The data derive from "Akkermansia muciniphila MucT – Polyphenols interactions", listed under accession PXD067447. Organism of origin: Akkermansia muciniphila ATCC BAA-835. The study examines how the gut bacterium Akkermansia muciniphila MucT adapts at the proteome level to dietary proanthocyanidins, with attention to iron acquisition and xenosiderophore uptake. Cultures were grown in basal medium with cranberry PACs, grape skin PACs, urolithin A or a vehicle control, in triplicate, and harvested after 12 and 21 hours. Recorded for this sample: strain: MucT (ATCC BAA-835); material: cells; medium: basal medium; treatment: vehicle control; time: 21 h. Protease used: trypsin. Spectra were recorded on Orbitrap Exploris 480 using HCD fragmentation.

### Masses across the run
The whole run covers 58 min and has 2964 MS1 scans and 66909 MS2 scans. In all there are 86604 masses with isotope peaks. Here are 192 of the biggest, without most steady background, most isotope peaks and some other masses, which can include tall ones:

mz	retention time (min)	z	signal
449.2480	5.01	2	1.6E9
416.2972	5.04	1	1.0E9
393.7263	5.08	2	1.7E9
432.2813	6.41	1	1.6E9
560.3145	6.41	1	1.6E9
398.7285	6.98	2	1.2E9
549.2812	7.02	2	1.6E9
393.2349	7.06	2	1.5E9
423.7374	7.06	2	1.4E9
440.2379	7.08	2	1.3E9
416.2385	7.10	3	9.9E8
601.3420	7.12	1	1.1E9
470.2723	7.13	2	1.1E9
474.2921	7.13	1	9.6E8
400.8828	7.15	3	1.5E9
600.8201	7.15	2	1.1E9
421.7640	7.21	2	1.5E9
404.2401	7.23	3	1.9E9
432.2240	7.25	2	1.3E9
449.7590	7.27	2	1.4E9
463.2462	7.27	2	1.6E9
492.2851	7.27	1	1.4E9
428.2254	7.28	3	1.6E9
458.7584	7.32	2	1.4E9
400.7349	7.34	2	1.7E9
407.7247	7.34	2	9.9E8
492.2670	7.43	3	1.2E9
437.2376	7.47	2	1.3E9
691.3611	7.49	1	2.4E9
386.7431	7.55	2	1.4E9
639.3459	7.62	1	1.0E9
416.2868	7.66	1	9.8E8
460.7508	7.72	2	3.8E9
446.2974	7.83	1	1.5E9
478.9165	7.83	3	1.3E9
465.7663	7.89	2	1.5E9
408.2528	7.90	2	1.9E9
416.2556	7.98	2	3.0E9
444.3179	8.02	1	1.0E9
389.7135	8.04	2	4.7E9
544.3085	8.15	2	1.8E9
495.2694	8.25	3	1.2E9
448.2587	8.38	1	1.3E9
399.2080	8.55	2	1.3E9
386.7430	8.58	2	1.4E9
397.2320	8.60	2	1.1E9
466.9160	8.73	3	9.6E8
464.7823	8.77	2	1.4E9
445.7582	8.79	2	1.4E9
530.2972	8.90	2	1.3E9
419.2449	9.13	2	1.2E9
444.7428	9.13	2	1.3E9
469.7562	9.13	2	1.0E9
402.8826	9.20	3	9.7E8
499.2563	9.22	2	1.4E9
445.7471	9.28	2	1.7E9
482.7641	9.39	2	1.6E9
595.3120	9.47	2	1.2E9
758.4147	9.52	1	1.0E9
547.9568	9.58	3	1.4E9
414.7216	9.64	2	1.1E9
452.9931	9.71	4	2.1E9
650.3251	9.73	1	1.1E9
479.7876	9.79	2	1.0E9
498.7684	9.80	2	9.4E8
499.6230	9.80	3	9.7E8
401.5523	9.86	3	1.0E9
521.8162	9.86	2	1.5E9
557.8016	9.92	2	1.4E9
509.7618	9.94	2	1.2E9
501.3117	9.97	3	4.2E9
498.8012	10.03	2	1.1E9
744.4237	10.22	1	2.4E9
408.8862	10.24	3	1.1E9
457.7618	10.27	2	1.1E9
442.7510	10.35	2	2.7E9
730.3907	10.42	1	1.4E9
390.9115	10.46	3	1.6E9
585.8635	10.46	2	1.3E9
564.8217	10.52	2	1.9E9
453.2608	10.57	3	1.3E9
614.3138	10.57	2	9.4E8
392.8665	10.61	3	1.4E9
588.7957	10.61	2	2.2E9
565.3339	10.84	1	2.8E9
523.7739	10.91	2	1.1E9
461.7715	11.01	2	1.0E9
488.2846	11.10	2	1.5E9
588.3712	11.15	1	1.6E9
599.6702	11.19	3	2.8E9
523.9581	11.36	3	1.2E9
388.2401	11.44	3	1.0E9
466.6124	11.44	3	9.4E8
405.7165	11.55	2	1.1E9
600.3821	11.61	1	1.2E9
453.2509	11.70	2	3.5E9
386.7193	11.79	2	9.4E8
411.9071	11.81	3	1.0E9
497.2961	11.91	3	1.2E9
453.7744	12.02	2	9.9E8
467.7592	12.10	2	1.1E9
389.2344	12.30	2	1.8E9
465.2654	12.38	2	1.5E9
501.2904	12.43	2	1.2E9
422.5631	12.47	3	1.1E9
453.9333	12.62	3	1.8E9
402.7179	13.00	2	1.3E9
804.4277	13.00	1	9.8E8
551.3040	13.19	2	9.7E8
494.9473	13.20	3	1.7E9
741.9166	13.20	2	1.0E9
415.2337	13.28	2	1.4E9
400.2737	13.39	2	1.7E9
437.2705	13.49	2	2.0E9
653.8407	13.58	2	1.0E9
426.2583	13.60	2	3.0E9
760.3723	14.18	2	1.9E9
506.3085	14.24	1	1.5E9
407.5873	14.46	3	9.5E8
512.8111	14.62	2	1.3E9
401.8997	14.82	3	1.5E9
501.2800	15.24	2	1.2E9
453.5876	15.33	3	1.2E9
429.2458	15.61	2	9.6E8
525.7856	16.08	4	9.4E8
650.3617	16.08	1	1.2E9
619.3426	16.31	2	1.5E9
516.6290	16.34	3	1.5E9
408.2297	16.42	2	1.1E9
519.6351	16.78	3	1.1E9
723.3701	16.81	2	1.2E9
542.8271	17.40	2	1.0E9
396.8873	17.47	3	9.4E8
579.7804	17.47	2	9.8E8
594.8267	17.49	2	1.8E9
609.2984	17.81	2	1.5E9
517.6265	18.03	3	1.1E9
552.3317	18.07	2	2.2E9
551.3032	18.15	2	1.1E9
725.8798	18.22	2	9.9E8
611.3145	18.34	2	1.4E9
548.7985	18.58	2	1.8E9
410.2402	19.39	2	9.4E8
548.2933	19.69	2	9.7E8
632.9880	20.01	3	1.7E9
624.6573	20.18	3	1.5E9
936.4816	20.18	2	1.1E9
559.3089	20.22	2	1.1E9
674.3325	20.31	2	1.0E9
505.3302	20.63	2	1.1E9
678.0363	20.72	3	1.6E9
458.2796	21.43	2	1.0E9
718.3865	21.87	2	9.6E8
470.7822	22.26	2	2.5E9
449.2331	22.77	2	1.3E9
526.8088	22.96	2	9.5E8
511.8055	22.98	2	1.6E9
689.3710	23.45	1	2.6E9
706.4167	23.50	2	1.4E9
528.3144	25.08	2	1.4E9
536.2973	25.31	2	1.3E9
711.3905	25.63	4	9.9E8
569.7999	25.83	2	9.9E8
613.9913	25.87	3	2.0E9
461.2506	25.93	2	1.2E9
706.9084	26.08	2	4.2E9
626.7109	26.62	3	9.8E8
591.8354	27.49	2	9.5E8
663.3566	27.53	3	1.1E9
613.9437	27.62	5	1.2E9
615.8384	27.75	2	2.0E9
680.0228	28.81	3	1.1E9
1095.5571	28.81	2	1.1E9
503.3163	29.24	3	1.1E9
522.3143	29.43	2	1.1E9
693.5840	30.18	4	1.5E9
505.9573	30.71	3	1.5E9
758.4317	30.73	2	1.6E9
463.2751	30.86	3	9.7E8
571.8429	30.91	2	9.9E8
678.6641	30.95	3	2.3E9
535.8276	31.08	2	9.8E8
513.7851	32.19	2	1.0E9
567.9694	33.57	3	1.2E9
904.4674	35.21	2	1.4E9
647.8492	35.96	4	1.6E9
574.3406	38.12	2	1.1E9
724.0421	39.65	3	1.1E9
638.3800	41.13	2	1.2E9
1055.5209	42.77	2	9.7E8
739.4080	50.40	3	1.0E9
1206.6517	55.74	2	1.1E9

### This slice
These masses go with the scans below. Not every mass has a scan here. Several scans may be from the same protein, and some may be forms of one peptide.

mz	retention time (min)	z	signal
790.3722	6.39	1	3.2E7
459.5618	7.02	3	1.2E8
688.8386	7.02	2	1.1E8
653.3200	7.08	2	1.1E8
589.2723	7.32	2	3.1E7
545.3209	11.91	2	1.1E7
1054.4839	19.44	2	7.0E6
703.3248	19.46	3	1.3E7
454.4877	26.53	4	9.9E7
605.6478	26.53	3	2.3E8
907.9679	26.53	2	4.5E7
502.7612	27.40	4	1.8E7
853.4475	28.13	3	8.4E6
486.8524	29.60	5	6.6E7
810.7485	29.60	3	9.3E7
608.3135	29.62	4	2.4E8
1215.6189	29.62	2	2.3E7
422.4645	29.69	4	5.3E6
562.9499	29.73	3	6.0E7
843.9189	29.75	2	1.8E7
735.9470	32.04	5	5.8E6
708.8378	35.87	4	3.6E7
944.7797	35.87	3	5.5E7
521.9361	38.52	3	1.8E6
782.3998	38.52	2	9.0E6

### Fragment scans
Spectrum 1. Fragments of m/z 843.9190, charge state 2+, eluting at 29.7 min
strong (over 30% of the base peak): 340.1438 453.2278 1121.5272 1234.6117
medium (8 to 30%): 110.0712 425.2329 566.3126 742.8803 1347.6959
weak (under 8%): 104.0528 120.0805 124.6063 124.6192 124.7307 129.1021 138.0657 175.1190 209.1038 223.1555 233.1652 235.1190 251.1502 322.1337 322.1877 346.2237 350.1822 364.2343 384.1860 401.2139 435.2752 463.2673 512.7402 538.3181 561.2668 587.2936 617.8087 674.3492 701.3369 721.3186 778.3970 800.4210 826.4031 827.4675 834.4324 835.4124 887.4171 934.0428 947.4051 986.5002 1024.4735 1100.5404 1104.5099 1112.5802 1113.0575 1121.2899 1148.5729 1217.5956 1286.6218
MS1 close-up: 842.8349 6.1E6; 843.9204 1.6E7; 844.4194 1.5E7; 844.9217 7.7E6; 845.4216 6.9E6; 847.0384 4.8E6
ID: MAHILPHWNWPER
Certainty: firm, 99%
Alternatives: nothing close
Peak labels: 1121.53 = y8, 340.14 = b3, 1234.61 = y9, 453.23 = b4, 566.31 = b5, 110.07 = immonium H, 1347.70 = y10, 742.88 = y11^2, 425.23 = a4, 887.42 = y6, 538.32 = a5, 251.15 = int(HI), 401.21 = y3, 1024.47 = y7, 175.12 = y1, 364.23 = int(HIL), 223.16 = int(HI-28), 701.34 = y5, 322.13 = b3-18, 561.27 = y8^2, 1104.51 = y8-17, 587.29 = y4, 778.40 = y12^2, 322.19 = int(AHI), 835.41 = precursor-17^2, 512.74 = y7^2, 617.81 = y9^2, 721.32 = int(PHWNW), 674.35 = y10^2, 1286.62 = b10, 209.10 = int(AH), 800.42 = b7, 1100.54 = b9, 384.19 = y3-17, 986.50 = b8, 104.05 = immonium M, 235.12 = int(PH)

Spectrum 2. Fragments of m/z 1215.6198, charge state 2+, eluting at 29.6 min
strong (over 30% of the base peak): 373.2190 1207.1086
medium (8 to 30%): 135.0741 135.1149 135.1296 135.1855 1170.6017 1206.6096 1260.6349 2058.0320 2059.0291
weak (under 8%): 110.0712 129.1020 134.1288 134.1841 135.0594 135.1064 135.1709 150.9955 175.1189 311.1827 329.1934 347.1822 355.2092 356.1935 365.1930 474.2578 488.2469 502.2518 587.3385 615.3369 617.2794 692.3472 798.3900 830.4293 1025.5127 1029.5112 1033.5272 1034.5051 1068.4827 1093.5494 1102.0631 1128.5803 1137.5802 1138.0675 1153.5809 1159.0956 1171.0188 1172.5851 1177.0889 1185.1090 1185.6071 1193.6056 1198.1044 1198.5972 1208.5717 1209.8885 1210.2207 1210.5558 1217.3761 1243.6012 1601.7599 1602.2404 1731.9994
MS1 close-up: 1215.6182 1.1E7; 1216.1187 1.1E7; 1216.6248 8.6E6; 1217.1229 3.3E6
ID: NLHHISQTLTDLFHREDPTR
Certainty: firm, 99%
Alternatives: nothing close
Peak labels: 373.22 = y3, 1207.11 = precursor-17^2, 1170.60 = y9, 1260.63 = b11, 2059.03 = b17 13C, 1206.61 = precursor-18^2, 2058.03 = b17, 175.12 = y1, 502.25 = b4, 488.25 = y4, 615.34 = b5, 1033.53 = y17^2, 365.19 = b3, 1102.06 = y18^2, 110.07 = immonium H, 1029.51 = b17^2, 1153.58 = y9-17, 347.18 = b3-18, 355.21 = y3-18, 1243.60 = b11-17, 830.43 = b7, 474.26 = a4, 356.19 = y3-17, 1093.55 = y18-17^2, 587.34 = a5

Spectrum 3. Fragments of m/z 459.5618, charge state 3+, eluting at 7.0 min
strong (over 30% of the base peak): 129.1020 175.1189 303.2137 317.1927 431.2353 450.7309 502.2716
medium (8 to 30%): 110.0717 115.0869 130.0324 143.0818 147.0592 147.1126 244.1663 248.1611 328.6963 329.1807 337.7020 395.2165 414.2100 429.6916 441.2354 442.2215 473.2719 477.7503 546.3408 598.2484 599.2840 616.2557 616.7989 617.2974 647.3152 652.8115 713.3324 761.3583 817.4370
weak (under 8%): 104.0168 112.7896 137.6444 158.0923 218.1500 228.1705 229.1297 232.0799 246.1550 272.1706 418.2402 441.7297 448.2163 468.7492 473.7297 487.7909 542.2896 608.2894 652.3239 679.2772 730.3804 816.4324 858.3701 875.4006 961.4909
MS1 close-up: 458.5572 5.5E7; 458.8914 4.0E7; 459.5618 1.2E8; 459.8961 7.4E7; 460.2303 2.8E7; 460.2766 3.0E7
ID: KVTSGC[Propionamide]NNANAAR
Certainty: good, 90%
Alternatives: nothing close
Peak labels: 431.24 = y4, 502.27 = y5, 175.12 = y1, 317.19 = y3, 599.28 = y6-17, 473.27 = b5, 713.33 = y7-17, 761.36 = b7, 647.32 = b6, 414.21 = y4-17, 429.69 = b8-17^2, 229.13 = y2-17, 246.16 = y2, 858.37 = b8-17, 228.17 = b2, 158.09 = y1-17, 875.40 = b8, 473.73 = b9^2

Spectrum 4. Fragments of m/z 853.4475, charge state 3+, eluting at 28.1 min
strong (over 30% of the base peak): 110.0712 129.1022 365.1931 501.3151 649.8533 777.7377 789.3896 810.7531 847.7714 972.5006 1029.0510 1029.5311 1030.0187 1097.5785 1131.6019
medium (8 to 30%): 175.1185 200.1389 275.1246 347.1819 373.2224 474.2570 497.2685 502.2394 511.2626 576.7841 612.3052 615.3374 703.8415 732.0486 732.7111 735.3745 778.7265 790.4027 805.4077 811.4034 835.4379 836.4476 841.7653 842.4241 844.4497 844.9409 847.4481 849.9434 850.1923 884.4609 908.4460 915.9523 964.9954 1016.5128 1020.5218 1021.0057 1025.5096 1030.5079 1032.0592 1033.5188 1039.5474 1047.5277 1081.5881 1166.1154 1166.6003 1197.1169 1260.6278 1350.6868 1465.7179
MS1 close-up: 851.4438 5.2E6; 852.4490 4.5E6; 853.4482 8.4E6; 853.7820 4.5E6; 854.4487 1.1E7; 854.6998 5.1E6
Relative to scan 2, this peptide measures about 128.10 Da heavier. Shared peaks include that scan's b3, b5, b11 and b17^2. Moved by the same mass, divided by the ion's charge: that scan's y3 to 501.32 (y4 here), y17^2 to 1097.58 (y18^2 here), y18^2 to 1166.12 (y19^2 here).
ID: NLHHISQTLTDLFHREDPTRK
Certainty: good, 90%
Alternatives: nothing close
Peak labels: 1029.53 = b17^2, 501.32 = y4, 1097.58 = y18^2, 777.74 = y19^3, 972.50 = y16^2, 847.77 = precursor-17^3, 129.10 = y1-18, 1029.05 = y17^2, 110.07 = immonium H, 365.19 = b3, 649.85 = y10^2, 511.26 = y8-17^2, 615.34 = b5, 347.18 = b3-18, 732.05 = y18^3, 847.45 = precursor-18^3, 884.46 = y7-17, 1166.12 = y19^2, 275.12 = int(HH), 1020.52 = y8-18, 200.14 = a2, 1260.63 = b11, 1021.01 = b17-17^2

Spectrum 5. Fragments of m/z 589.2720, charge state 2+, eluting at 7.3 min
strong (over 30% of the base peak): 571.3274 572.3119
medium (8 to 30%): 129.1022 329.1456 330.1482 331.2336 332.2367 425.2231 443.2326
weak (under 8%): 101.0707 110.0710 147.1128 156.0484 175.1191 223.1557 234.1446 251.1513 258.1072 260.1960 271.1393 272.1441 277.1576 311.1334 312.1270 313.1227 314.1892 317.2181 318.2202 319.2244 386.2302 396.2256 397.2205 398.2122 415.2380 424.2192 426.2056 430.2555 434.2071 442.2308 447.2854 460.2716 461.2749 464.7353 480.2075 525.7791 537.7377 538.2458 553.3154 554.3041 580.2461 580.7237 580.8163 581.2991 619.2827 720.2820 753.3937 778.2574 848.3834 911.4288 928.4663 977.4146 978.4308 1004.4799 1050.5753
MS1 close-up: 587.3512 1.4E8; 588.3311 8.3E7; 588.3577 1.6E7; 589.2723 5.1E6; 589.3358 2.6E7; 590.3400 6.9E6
ID: VTSGCNNANAAR
Certainty: tentative, 60%
Alternatives: nothing close
Peak labels: 977.41 = y10, 175.12 = y1, 480.21 = y10-18^2

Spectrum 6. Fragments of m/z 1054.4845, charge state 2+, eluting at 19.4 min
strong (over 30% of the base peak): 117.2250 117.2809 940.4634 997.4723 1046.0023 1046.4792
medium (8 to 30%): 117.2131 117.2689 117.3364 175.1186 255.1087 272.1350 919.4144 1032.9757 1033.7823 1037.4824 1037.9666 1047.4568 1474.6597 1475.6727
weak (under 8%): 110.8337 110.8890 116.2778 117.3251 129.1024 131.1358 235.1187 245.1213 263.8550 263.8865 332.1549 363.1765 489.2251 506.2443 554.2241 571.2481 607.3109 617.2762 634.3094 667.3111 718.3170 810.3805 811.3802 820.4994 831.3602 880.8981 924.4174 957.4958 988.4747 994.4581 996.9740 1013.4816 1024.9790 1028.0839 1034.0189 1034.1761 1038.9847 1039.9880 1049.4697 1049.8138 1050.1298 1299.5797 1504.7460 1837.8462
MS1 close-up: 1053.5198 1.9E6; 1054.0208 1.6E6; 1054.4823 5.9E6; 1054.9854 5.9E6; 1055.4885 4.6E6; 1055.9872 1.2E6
ID: DRPHQPFYGAETASCVSSR
Certainty: good, 90%
Alternatives: nothing close
Peak labels: 175.12 = y1, 272.14 = b2, 255.11 = b2-17, 1474.66 = y14, 634.31 = b5, 988.47 = y18-17^2, 1049.47 = y11-18, 996.97 = y18^2, 617.28 = b5-17, 810.38 = y8, 506.24 = b4, 332.15 = y3-17, 489.23 = b4-17, 245.12 = y2-17

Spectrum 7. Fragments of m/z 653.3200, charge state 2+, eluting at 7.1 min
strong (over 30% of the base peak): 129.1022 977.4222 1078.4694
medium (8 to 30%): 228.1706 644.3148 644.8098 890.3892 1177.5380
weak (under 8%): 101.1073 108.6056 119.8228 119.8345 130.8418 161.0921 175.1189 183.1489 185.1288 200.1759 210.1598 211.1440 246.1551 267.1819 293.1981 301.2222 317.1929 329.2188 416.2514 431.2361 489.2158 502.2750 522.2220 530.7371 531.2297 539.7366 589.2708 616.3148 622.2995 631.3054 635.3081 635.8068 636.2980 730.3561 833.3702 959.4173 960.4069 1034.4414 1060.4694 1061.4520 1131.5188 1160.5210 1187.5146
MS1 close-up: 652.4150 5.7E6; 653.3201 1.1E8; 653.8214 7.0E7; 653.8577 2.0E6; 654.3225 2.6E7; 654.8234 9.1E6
Against scan 3, this peptide measures about 71.04 Da lighter. Recurring here: that scan's b2, y1, y2, y3, y4 and y5.
ID: KVTSGCNNANAAR
Certainty: firm, 99%
Alternatives: nothing close
Peak labels: 1078.47 = y11, 977.42 = y10, 1177.54 = y12, 890.39 = y9, 644.81 = precursor-17^2, 644.31 = precursor-18^2, 228.17 = b2, 833.37 = y8, 101.11 = a1, 175.12 = y1, 1061.45 = y11-17, 329.22 = b3, 730.36 = y7, 431.24 = y4, 210.16 = b2-18, 502.28 = y5, 616.31 = y6, 200.18 = a2, 211.14 = b2-17, 539.74 = y11^2, 317.19 = y3, 959.42 = y10-18, 489.22 = y10^2, 301.22 = a3, 589.27 = y12^2, 246.16 = y2, 1131.52 = b12, 531.23 = y11-17^2, 1160.52 = y12-17, 416.25 = b4

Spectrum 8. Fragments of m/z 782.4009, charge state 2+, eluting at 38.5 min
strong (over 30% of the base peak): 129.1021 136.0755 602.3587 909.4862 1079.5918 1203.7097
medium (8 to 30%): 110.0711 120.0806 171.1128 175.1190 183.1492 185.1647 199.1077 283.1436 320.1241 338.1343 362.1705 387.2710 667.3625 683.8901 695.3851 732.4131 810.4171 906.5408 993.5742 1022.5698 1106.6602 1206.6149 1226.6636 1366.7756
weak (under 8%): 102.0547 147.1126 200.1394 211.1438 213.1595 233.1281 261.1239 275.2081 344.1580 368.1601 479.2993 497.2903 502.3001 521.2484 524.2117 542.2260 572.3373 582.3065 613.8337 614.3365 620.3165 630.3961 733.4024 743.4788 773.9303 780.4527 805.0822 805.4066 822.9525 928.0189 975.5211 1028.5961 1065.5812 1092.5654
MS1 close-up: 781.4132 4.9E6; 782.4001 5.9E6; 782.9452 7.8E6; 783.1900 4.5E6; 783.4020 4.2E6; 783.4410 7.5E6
ID: SSYFGIVDLCGFKK
Certainty: firm, 99%
Alternatives: nothing close
Peak labels: 136.08 = immonium Y, 1079.59 = y10, 129.10 = y1-18, 909.49 = y8, 320.12 = b3-18, 1226.66 = y11, 810.42 = y7, 120.08 = immonium F, 695.39 = y6, 338.13 = b3, 1022.57 = y9, 582.31 = y5, 614.34 = y11^2 13C, 613.83 = y11^2, 542.23 = b5, 275.21 = y2, 147.11 = y1, 368.16 = int(YFG), 524.21 = b5-18, 479.30 = y4
Another precursor seems to contribute: TPYPLSYLKDVIR (2+), giving 175.12 = y1, 199.11 = b2, 362.17 = b3, 387.27 = y3, 502.30 = y4, 630.40 = y5, 743.48 = y6, 906.54 = y7, 993.57 = y8, 1106.66 = y9, 1203.71 = y10, 1366.78 = y11

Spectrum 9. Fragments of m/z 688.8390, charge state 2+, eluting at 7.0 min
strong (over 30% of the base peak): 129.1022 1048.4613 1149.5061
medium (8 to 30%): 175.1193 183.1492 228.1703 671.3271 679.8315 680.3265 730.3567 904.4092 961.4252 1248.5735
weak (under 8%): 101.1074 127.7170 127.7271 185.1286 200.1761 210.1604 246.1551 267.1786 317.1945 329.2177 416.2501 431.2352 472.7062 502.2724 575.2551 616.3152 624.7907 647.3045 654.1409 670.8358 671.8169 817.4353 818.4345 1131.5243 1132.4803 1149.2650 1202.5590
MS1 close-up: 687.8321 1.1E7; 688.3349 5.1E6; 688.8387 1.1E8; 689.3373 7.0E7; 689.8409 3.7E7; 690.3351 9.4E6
The same neutral mass as scan 3, at another charge and at about the same time. Recurring here: that scan's b2, y1, y2, y3, y4 and y5.
ID: KVTSGC[Propionamide]NNANAAR
Certainty: good, 90%
Alternatives: nothing close
Peak labels: 1149.51 = y11, 1048.46 = y10, 680.33 = precursor-17^2, 961.43 = y9, 1248.57 = y12, 679.83 = precursor-18^2, 730.36 = y7, 904.41 = y8, 228.17 = b2, 175.12 = y1, 575.26 = y11^2, 329.22 = b3, 101.11 = a1, 616.32 = y6, 431.24 = y4, 502.27 = y5, 1131.52 = b11, 210.16 = b2-18, 1132.48 = y11-17, 246.16 = y2, 624.79 = y12^2, 317.19 = y3, 472.71 = y9-17^2, 200.18 = a2, 1202.56 = b12, 416.25 = b4

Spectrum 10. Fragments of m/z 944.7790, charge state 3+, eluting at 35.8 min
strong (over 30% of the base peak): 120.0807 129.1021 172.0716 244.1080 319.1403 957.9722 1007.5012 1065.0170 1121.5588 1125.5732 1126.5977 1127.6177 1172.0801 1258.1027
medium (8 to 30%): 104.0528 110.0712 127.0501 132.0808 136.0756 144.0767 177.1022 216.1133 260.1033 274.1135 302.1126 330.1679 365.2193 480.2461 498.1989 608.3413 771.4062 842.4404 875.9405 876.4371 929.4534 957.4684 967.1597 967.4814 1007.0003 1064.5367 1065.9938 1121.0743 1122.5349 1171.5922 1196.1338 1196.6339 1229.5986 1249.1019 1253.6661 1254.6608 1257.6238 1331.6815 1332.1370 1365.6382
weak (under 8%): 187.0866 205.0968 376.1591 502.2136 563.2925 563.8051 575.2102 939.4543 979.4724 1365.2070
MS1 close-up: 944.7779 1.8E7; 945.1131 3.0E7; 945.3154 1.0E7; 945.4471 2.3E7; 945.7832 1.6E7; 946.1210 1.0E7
ID: NGFGDTLDVYGYNYKPWAYKDFAK
Certainty: firm, 99%
Alternatives: nothing close
Peak labels: 120.08 = immonium F, 1125.57 = y9, 172.07 = b2, 319.14 = b3, 957.97 = y15^2 13C, 129.10 = y1-18, 957.47 = y15^2, 144.08 = a2, 136.08 = immonium Y, 365.22 = y3, 480.25 = y4, 302.11 = b3-17, 875.94 = y14^2, 1254.66 = y10 13C, 1253.67 = y10, 1007.00 = y16^2, 771.41 = y6, 1249.10 = y21-17^2, 608.34 = y5, 842.44 = y7, 498.20 = int(YGYN), 330.17 = int(DTL), 1171.59 = y19^2, 575.21 = b6-17, 563.29 = y9^2, 376.16 = b4

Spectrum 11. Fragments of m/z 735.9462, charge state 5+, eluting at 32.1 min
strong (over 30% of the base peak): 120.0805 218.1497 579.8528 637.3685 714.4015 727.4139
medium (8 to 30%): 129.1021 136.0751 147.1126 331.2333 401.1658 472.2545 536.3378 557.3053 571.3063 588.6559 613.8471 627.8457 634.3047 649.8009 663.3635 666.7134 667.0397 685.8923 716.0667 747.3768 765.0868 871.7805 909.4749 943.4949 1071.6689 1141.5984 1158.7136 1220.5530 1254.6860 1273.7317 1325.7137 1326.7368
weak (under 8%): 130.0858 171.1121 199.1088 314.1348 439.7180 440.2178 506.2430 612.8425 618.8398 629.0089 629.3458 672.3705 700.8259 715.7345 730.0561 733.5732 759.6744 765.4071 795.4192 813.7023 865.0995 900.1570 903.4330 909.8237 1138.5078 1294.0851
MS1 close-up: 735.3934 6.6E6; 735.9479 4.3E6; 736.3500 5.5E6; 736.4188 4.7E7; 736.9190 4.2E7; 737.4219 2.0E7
ID: DRPHQPFYGAETASCVSSRGEYFFPVDWNKGK
Certainty: good, 90%
Alternatives: nothing close
Peak labels: 120.08 = immonium F, 943.49 = y8, 147.11 = y1, 472.25 = y8^2, 129.10 = y1-18, 136.08 = immonium Y, 634.30 = b5, 747.38 = y6, 649.80 = b11^2, 130.09 = y1-17, 1138.51 = b21^2, 506.24 = b4, 439.72 = b7^2, 440.22 = b7^2 13C, 813.70 = b22^3
Another precursor seems to contribute: TPDSPFIRNLLAK (2+), giving 199.11 = b2, 218.15 = y2, 314.13 = b3, 331.23 = y3, 401.17 = b4, 1071.67 = y9, 1141.60 = b10, 1254.69 = b11, 1273.73 = y11, 1325.71 = b12

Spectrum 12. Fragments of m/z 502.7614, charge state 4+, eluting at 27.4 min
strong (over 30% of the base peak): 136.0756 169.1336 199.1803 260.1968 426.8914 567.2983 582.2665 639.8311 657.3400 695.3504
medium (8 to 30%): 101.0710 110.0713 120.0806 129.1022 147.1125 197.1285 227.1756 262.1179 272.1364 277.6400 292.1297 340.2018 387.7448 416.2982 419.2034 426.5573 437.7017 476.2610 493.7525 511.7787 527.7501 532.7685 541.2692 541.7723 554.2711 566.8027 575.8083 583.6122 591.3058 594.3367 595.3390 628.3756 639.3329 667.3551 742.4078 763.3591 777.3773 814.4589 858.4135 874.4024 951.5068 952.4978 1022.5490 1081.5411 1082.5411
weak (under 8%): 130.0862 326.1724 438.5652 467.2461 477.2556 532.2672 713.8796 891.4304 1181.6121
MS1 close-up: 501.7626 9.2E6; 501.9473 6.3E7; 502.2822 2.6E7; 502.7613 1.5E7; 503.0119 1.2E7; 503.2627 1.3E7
ID: DRFYIYQAHWRPDLK
Certainty: firm, 99%
Alternatives: nothing close
Peak labels: 136.08 = immonium Y, 582.27 = b4, 695.35 = b5, 657.34 = y10^2, 260.20 = y2, 567.30 = y9-17^2, 419.20 = b3, 511.78 = y8^2, 120.08 = immonium F, 814.46 = y6, 129.10 = y1-18, 575.81 = y9^2, 667.36 = a5, 554.27 = a4, 476.26 = y7^2, 566.80 = y9-18^2, 147.11 = y1, 110.07 = immonium H, 583.61 = b13^3, 858.41 = b6, 292.13 = int(YQ), 951.51 = y7, 1022.55 = y8, 101.07 = immonium Q, 628.38 = y5, 272.14 = b2, 130.09 = y1-17, 326.17 = int(PDL), 438.57 = y10^3, 713.88 = y11^2

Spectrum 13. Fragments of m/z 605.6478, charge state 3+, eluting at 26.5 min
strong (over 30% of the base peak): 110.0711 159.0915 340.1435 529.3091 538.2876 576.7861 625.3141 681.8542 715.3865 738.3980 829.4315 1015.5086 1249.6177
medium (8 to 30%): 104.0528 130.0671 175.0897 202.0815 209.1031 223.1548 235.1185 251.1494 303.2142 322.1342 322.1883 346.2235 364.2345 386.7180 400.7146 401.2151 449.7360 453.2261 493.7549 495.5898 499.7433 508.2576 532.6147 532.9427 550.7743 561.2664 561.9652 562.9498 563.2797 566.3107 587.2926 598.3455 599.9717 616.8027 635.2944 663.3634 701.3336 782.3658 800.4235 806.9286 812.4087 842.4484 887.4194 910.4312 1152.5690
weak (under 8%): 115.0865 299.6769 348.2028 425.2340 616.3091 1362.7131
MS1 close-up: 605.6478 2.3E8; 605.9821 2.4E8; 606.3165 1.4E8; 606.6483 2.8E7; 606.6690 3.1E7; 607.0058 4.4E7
Against scan 1, the neutral mass is about 128.10 Da heavier. Recurring here: that scan's b3, b4, b5 and b7. Moved by the same mass: scan 1's y1 to 303.21 (y2 here), y3 to 529.31 (y4 here), y4 to 715.39 (y5 here), y5 to 829.43 (y6 here), y6 to 1015.51 (y7 here).
ID: MAHILPHWNWPERK
Certainty: firm, 99%
Alternatives: nothing close
Peak labels: 538.29 = y12^3, 110.07 = immonium H, 625.31 = y9^2, 829.43 = y6, 529.31 = y4, 340.14 = b3, 159.09 = immonium W, 1015.51 = y7, 715.39 = y5, 1249.62 = y9, 576.79 = y8^2, 681.85 = y10^2, 738.40 = y11^2, 566.31 = b5, 561.97 = y13^3, 550.77 = b9^2, 800.42 = b7, 175.09 = a2, 453.23 = b4, 104.05 = immonium M, 209.10 = int(AH), 235.12 = int(PH), 401.22 = b7^2 13C, 400.71 = b7^2, 806.93 = y12^2, 508.26 = y7^2, 251.15 = int(HI), 223.15 = int(HI-28), 364.23 = int(HIL), 322.19 = int(AHI), 599.97 = precursor-17^3, 842.45 = y13^2, 616.80 = y9-17^2, 663.36 = b6, 812.41 = y6-17, 499.74 = y7-17^2, 493.75 = b8^2, 1152.57 = y8, 303.21 = y2, 322.13 = b3-18, 425.23 = a4, 616.31 = y9-18^2, 1362.71 = y10, 348.20 = int(LPH)

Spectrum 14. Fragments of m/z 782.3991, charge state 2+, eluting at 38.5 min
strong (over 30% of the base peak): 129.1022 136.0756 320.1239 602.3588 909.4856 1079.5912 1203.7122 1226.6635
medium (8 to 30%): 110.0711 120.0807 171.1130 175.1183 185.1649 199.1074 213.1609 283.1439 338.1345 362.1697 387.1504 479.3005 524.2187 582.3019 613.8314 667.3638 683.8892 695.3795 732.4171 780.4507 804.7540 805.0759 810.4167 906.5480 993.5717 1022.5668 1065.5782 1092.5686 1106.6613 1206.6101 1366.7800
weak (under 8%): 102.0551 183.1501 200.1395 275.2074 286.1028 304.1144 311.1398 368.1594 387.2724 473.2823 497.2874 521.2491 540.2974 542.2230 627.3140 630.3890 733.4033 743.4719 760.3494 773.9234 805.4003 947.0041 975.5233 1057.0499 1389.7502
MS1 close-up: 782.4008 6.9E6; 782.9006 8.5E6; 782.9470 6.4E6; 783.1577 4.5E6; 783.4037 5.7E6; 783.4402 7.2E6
Same precursor as scan 8 and at about the same time. Recurring here: that scan's y5, y6, y7, y8, y9, y10, y11 and y11^2.
ID: SSYFGIVDLCGFKK
Certainty: firm, 99%
Alternatives: nothing close
Peak labels: 136.08 = immonium Y, 1079.59 = y10, 909.49 = y8, 320.12 = b3-18, 129.10 = y1-18, 1226.66 = y11, 810.42 = y7, 695.38 = y6, 185.16 = int(IV-28), 338.13 = b3, 1022.57 = y9, 613.83 = y11^2, 120.08 = immonium F, 283.14 = int(YF-28), 213.16 = int(IV), 171.11 = int(GI), 582.30 = y5, 524.22 = b5-18, 479.30 = y4, 542.22 = b5, 368.16 = int(YFG), 275.21 = y2, 311.14 = int(YF), 540.30 = y10^2
Another precursor seems to contribute: TPYPLSYLKDVIR (2+), giving 175.12 = y1, 199.11 = b2, 362.17 = b3, 387.27 = y3, 630.39 = y5, 743.47 = y6, 993.57 = y8, 1106.66 = y9, 1203.71 = y10, 1366.78 = y11

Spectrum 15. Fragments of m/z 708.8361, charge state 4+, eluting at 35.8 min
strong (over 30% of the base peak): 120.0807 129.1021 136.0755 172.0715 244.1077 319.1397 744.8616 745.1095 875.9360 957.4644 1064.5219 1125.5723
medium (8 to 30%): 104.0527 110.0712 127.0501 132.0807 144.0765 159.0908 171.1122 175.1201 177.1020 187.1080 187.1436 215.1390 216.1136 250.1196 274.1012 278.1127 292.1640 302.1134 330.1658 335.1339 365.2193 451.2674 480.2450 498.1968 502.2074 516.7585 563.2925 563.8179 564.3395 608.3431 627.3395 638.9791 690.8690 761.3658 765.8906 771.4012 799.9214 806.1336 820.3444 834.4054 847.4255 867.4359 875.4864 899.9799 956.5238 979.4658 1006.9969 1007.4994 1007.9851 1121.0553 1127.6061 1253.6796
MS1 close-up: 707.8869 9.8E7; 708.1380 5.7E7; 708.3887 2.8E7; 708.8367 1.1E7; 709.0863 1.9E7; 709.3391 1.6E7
Same neutral mass as scan 10, in a different charge state and at about the same time. The peaks in common include scan 10's y5, y6, y9, y9^2, y10, y14^2, y15^2 and y16^2.
ID: NGFGDTLDVYGYNYKPWAYKDFAK
Certainty: firm, 99%
Alternatives: nothing close
Peak labels: 136.08 = immonium Y, 1125.57 = y9, 120.08 = immonium F, 875.94 = y14^2, 957.46 = y15^2, 129.10 = y1-18, 1064.52 = y17^2, 319.14 = b3, 172.07 = b2, 1007.50 = y16^2 13C, 820.34 = b8, 1007.00 = y16^2, 847.43 = y13^2, 765.89 = y12^2, 144.08 = a2, 187.14 = int(TL-28), 274.10 = int(GDT), 365.22 = y3, 771.40 = y6, 335.13 = int(GYN), 159.09 = immonium W, 330.17 = int(DTL), 480.25 = y4, 563.29 = y9^2, 498.20 = int(YGYN), 1253.68 = y10, 292.16 = int(YK), 215.14 = int(TL), 278.11 = int(YN), 1121.06 = y18^2, 302.11 = b3-17, 250.12 = int(YN-28), 608.34 = y5, 627.34 = y10^2, 761.37 = int(PWAYKD)

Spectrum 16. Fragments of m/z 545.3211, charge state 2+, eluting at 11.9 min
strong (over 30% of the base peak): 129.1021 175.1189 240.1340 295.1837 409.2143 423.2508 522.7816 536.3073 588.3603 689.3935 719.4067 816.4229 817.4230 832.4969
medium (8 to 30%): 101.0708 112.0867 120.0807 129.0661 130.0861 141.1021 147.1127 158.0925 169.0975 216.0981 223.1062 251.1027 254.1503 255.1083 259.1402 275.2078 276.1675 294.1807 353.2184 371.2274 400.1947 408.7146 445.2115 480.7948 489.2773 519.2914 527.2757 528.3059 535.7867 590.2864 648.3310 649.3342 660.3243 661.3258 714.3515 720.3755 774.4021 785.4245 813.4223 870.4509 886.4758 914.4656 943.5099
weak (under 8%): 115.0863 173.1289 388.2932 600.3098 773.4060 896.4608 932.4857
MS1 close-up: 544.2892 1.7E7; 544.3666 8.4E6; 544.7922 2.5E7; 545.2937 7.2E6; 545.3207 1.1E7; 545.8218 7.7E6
ID: EKLMAELKK
Certainty: firm, 99%
Alternatives: nothing close
Peak labels: 129.10 = y1-18, 536.31 = precursor-18^2, 832.50 = y7, 719.41 = y6, 240.13 = b2-18, 588.36 = y5, 147.11 = y1, 353.22 = b3-18, 943.51 = b8, 371.23 = b3, 130.09 = y1-17, 275.21 = y2, 445.21 = int(LMAE), 480.79 = y8^2, 388.29 = y3

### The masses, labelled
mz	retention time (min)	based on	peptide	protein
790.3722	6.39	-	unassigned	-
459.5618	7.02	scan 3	KVTSGC[Propionamide]NNANAAR	Glycoside hydrolase family 2 sugar binding (B2UMS6)
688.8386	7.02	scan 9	KVTSGC[Propionamide]NNANAAR	Glycoside hydrolase family 2 sugar binding (B2UMS6)
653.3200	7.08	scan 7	KVTSGCNNANAAR	Glycoside hydrolase family 2 sugar binding (B2UMS6)
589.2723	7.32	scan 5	VTSGCNNANAAR (uncertain)	Glycoside hydrolase family 2 sugar binding (B2UMS6), if the peptide is right
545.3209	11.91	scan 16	EKLMAELKK	Glycoside hydrolase family 2 sugar binding (B2UMS6)
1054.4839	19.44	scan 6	DRPHQPFYGAETASCVSSR	Glycoside hydrolase family 2 sugar binding (B2UMS6)
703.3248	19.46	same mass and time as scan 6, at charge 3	DRPHQPFYGAETASCVSSR	Glycoside hydrolase family 2 sugar binding (B2UMS6)
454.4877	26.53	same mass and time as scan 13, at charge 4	MAHILPHWNWPERK	Glycoside hydrolase family 2 sugar binding (B2UMS6)
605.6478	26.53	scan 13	MAHILPHWNWPERK	Glycoside hydrolase family 2 sugar binding (B2UMS6)
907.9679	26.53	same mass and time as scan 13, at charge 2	MAHILPHWNWPERK	Glycoside hydrolase family 2 sugar binding (B2UMS6)
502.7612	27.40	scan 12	DRFYIYQAHWRPDLK	Glycoside hydrolase family 2 sugar binding (B2UMS6)
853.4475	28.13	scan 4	NLHHISQTLTDLFHREDPTRK	Glycoside hydrolase family 2 sugar binding (B2UMS6)
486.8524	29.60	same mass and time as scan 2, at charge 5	NLHHISQTLTDLFHREDPTR	Glycoside hydrolase family 2 sugar binding (B2UMS6)
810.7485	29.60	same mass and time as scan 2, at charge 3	NLHHISQTLTDLFHREDPTR	Glycoside hydrolase family 2 sugar binding (B2UMS6)
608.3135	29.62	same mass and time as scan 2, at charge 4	NLHHISQTLTDLFHREDPTR	Glycoside hydrolase family 2 sugar binding (B2UMS6)
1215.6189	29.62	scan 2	NLHHISQTLTDLFHREDPTR	Glycoside hydrolase family 2 sugar binding (B2UMS6)
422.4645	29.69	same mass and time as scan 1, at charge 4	MAHILPHWNWPER	Glycoside hydrolase family 2 sugar binding (B2UMS6)
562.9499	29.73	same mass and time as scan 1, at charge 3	MAHILPHWNWPER	Glycoside hydrolase family 2 sugar binding (B2UMS6)
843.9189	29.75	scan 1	MAHILPHWNWPER	Glycoside hydrolase family 2 sugar binding (B2UMS6)
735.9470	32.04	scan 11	DRPHQPFYGAETASCVSSRGEYFFPVDWNKGK	Glycoside hydrolase family 2 sugar binding (B2UMS6)
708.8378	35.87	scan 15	NGFGDTLDVYGYNYKPWAYKDFAK	Glycoside hydrolase family 2 sugar binding (B2UMS6)
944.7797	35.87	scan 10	NGFGDTLDVYGYNYKPWAYKDFAK	Glycoside hydrolase family 2 sugar binding (B2UMS6)
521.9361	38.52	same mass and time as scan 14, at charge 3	SSYFGIVDLCGFKK	Glycoside hydrolase family 2 sugar binding (B2UMS6)
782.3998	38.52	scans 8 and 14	SSYFGIVDLCGFKK	Glycoside hydrolase family 2 sugar binding (B2UMS6)

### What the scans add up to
- Scans 1, 2, 3, 4, 6, 7, 8, 9, 10, 11, 12, 13, 14, 15 and 16: 11 peptides of Glycoside hydrolase family 2 sugar binding (Amuc_0290, B2UMS6). These scans cover residues 581-669, 738-746 and 755-797 of its 986 residues. Scan 5 may belong here too.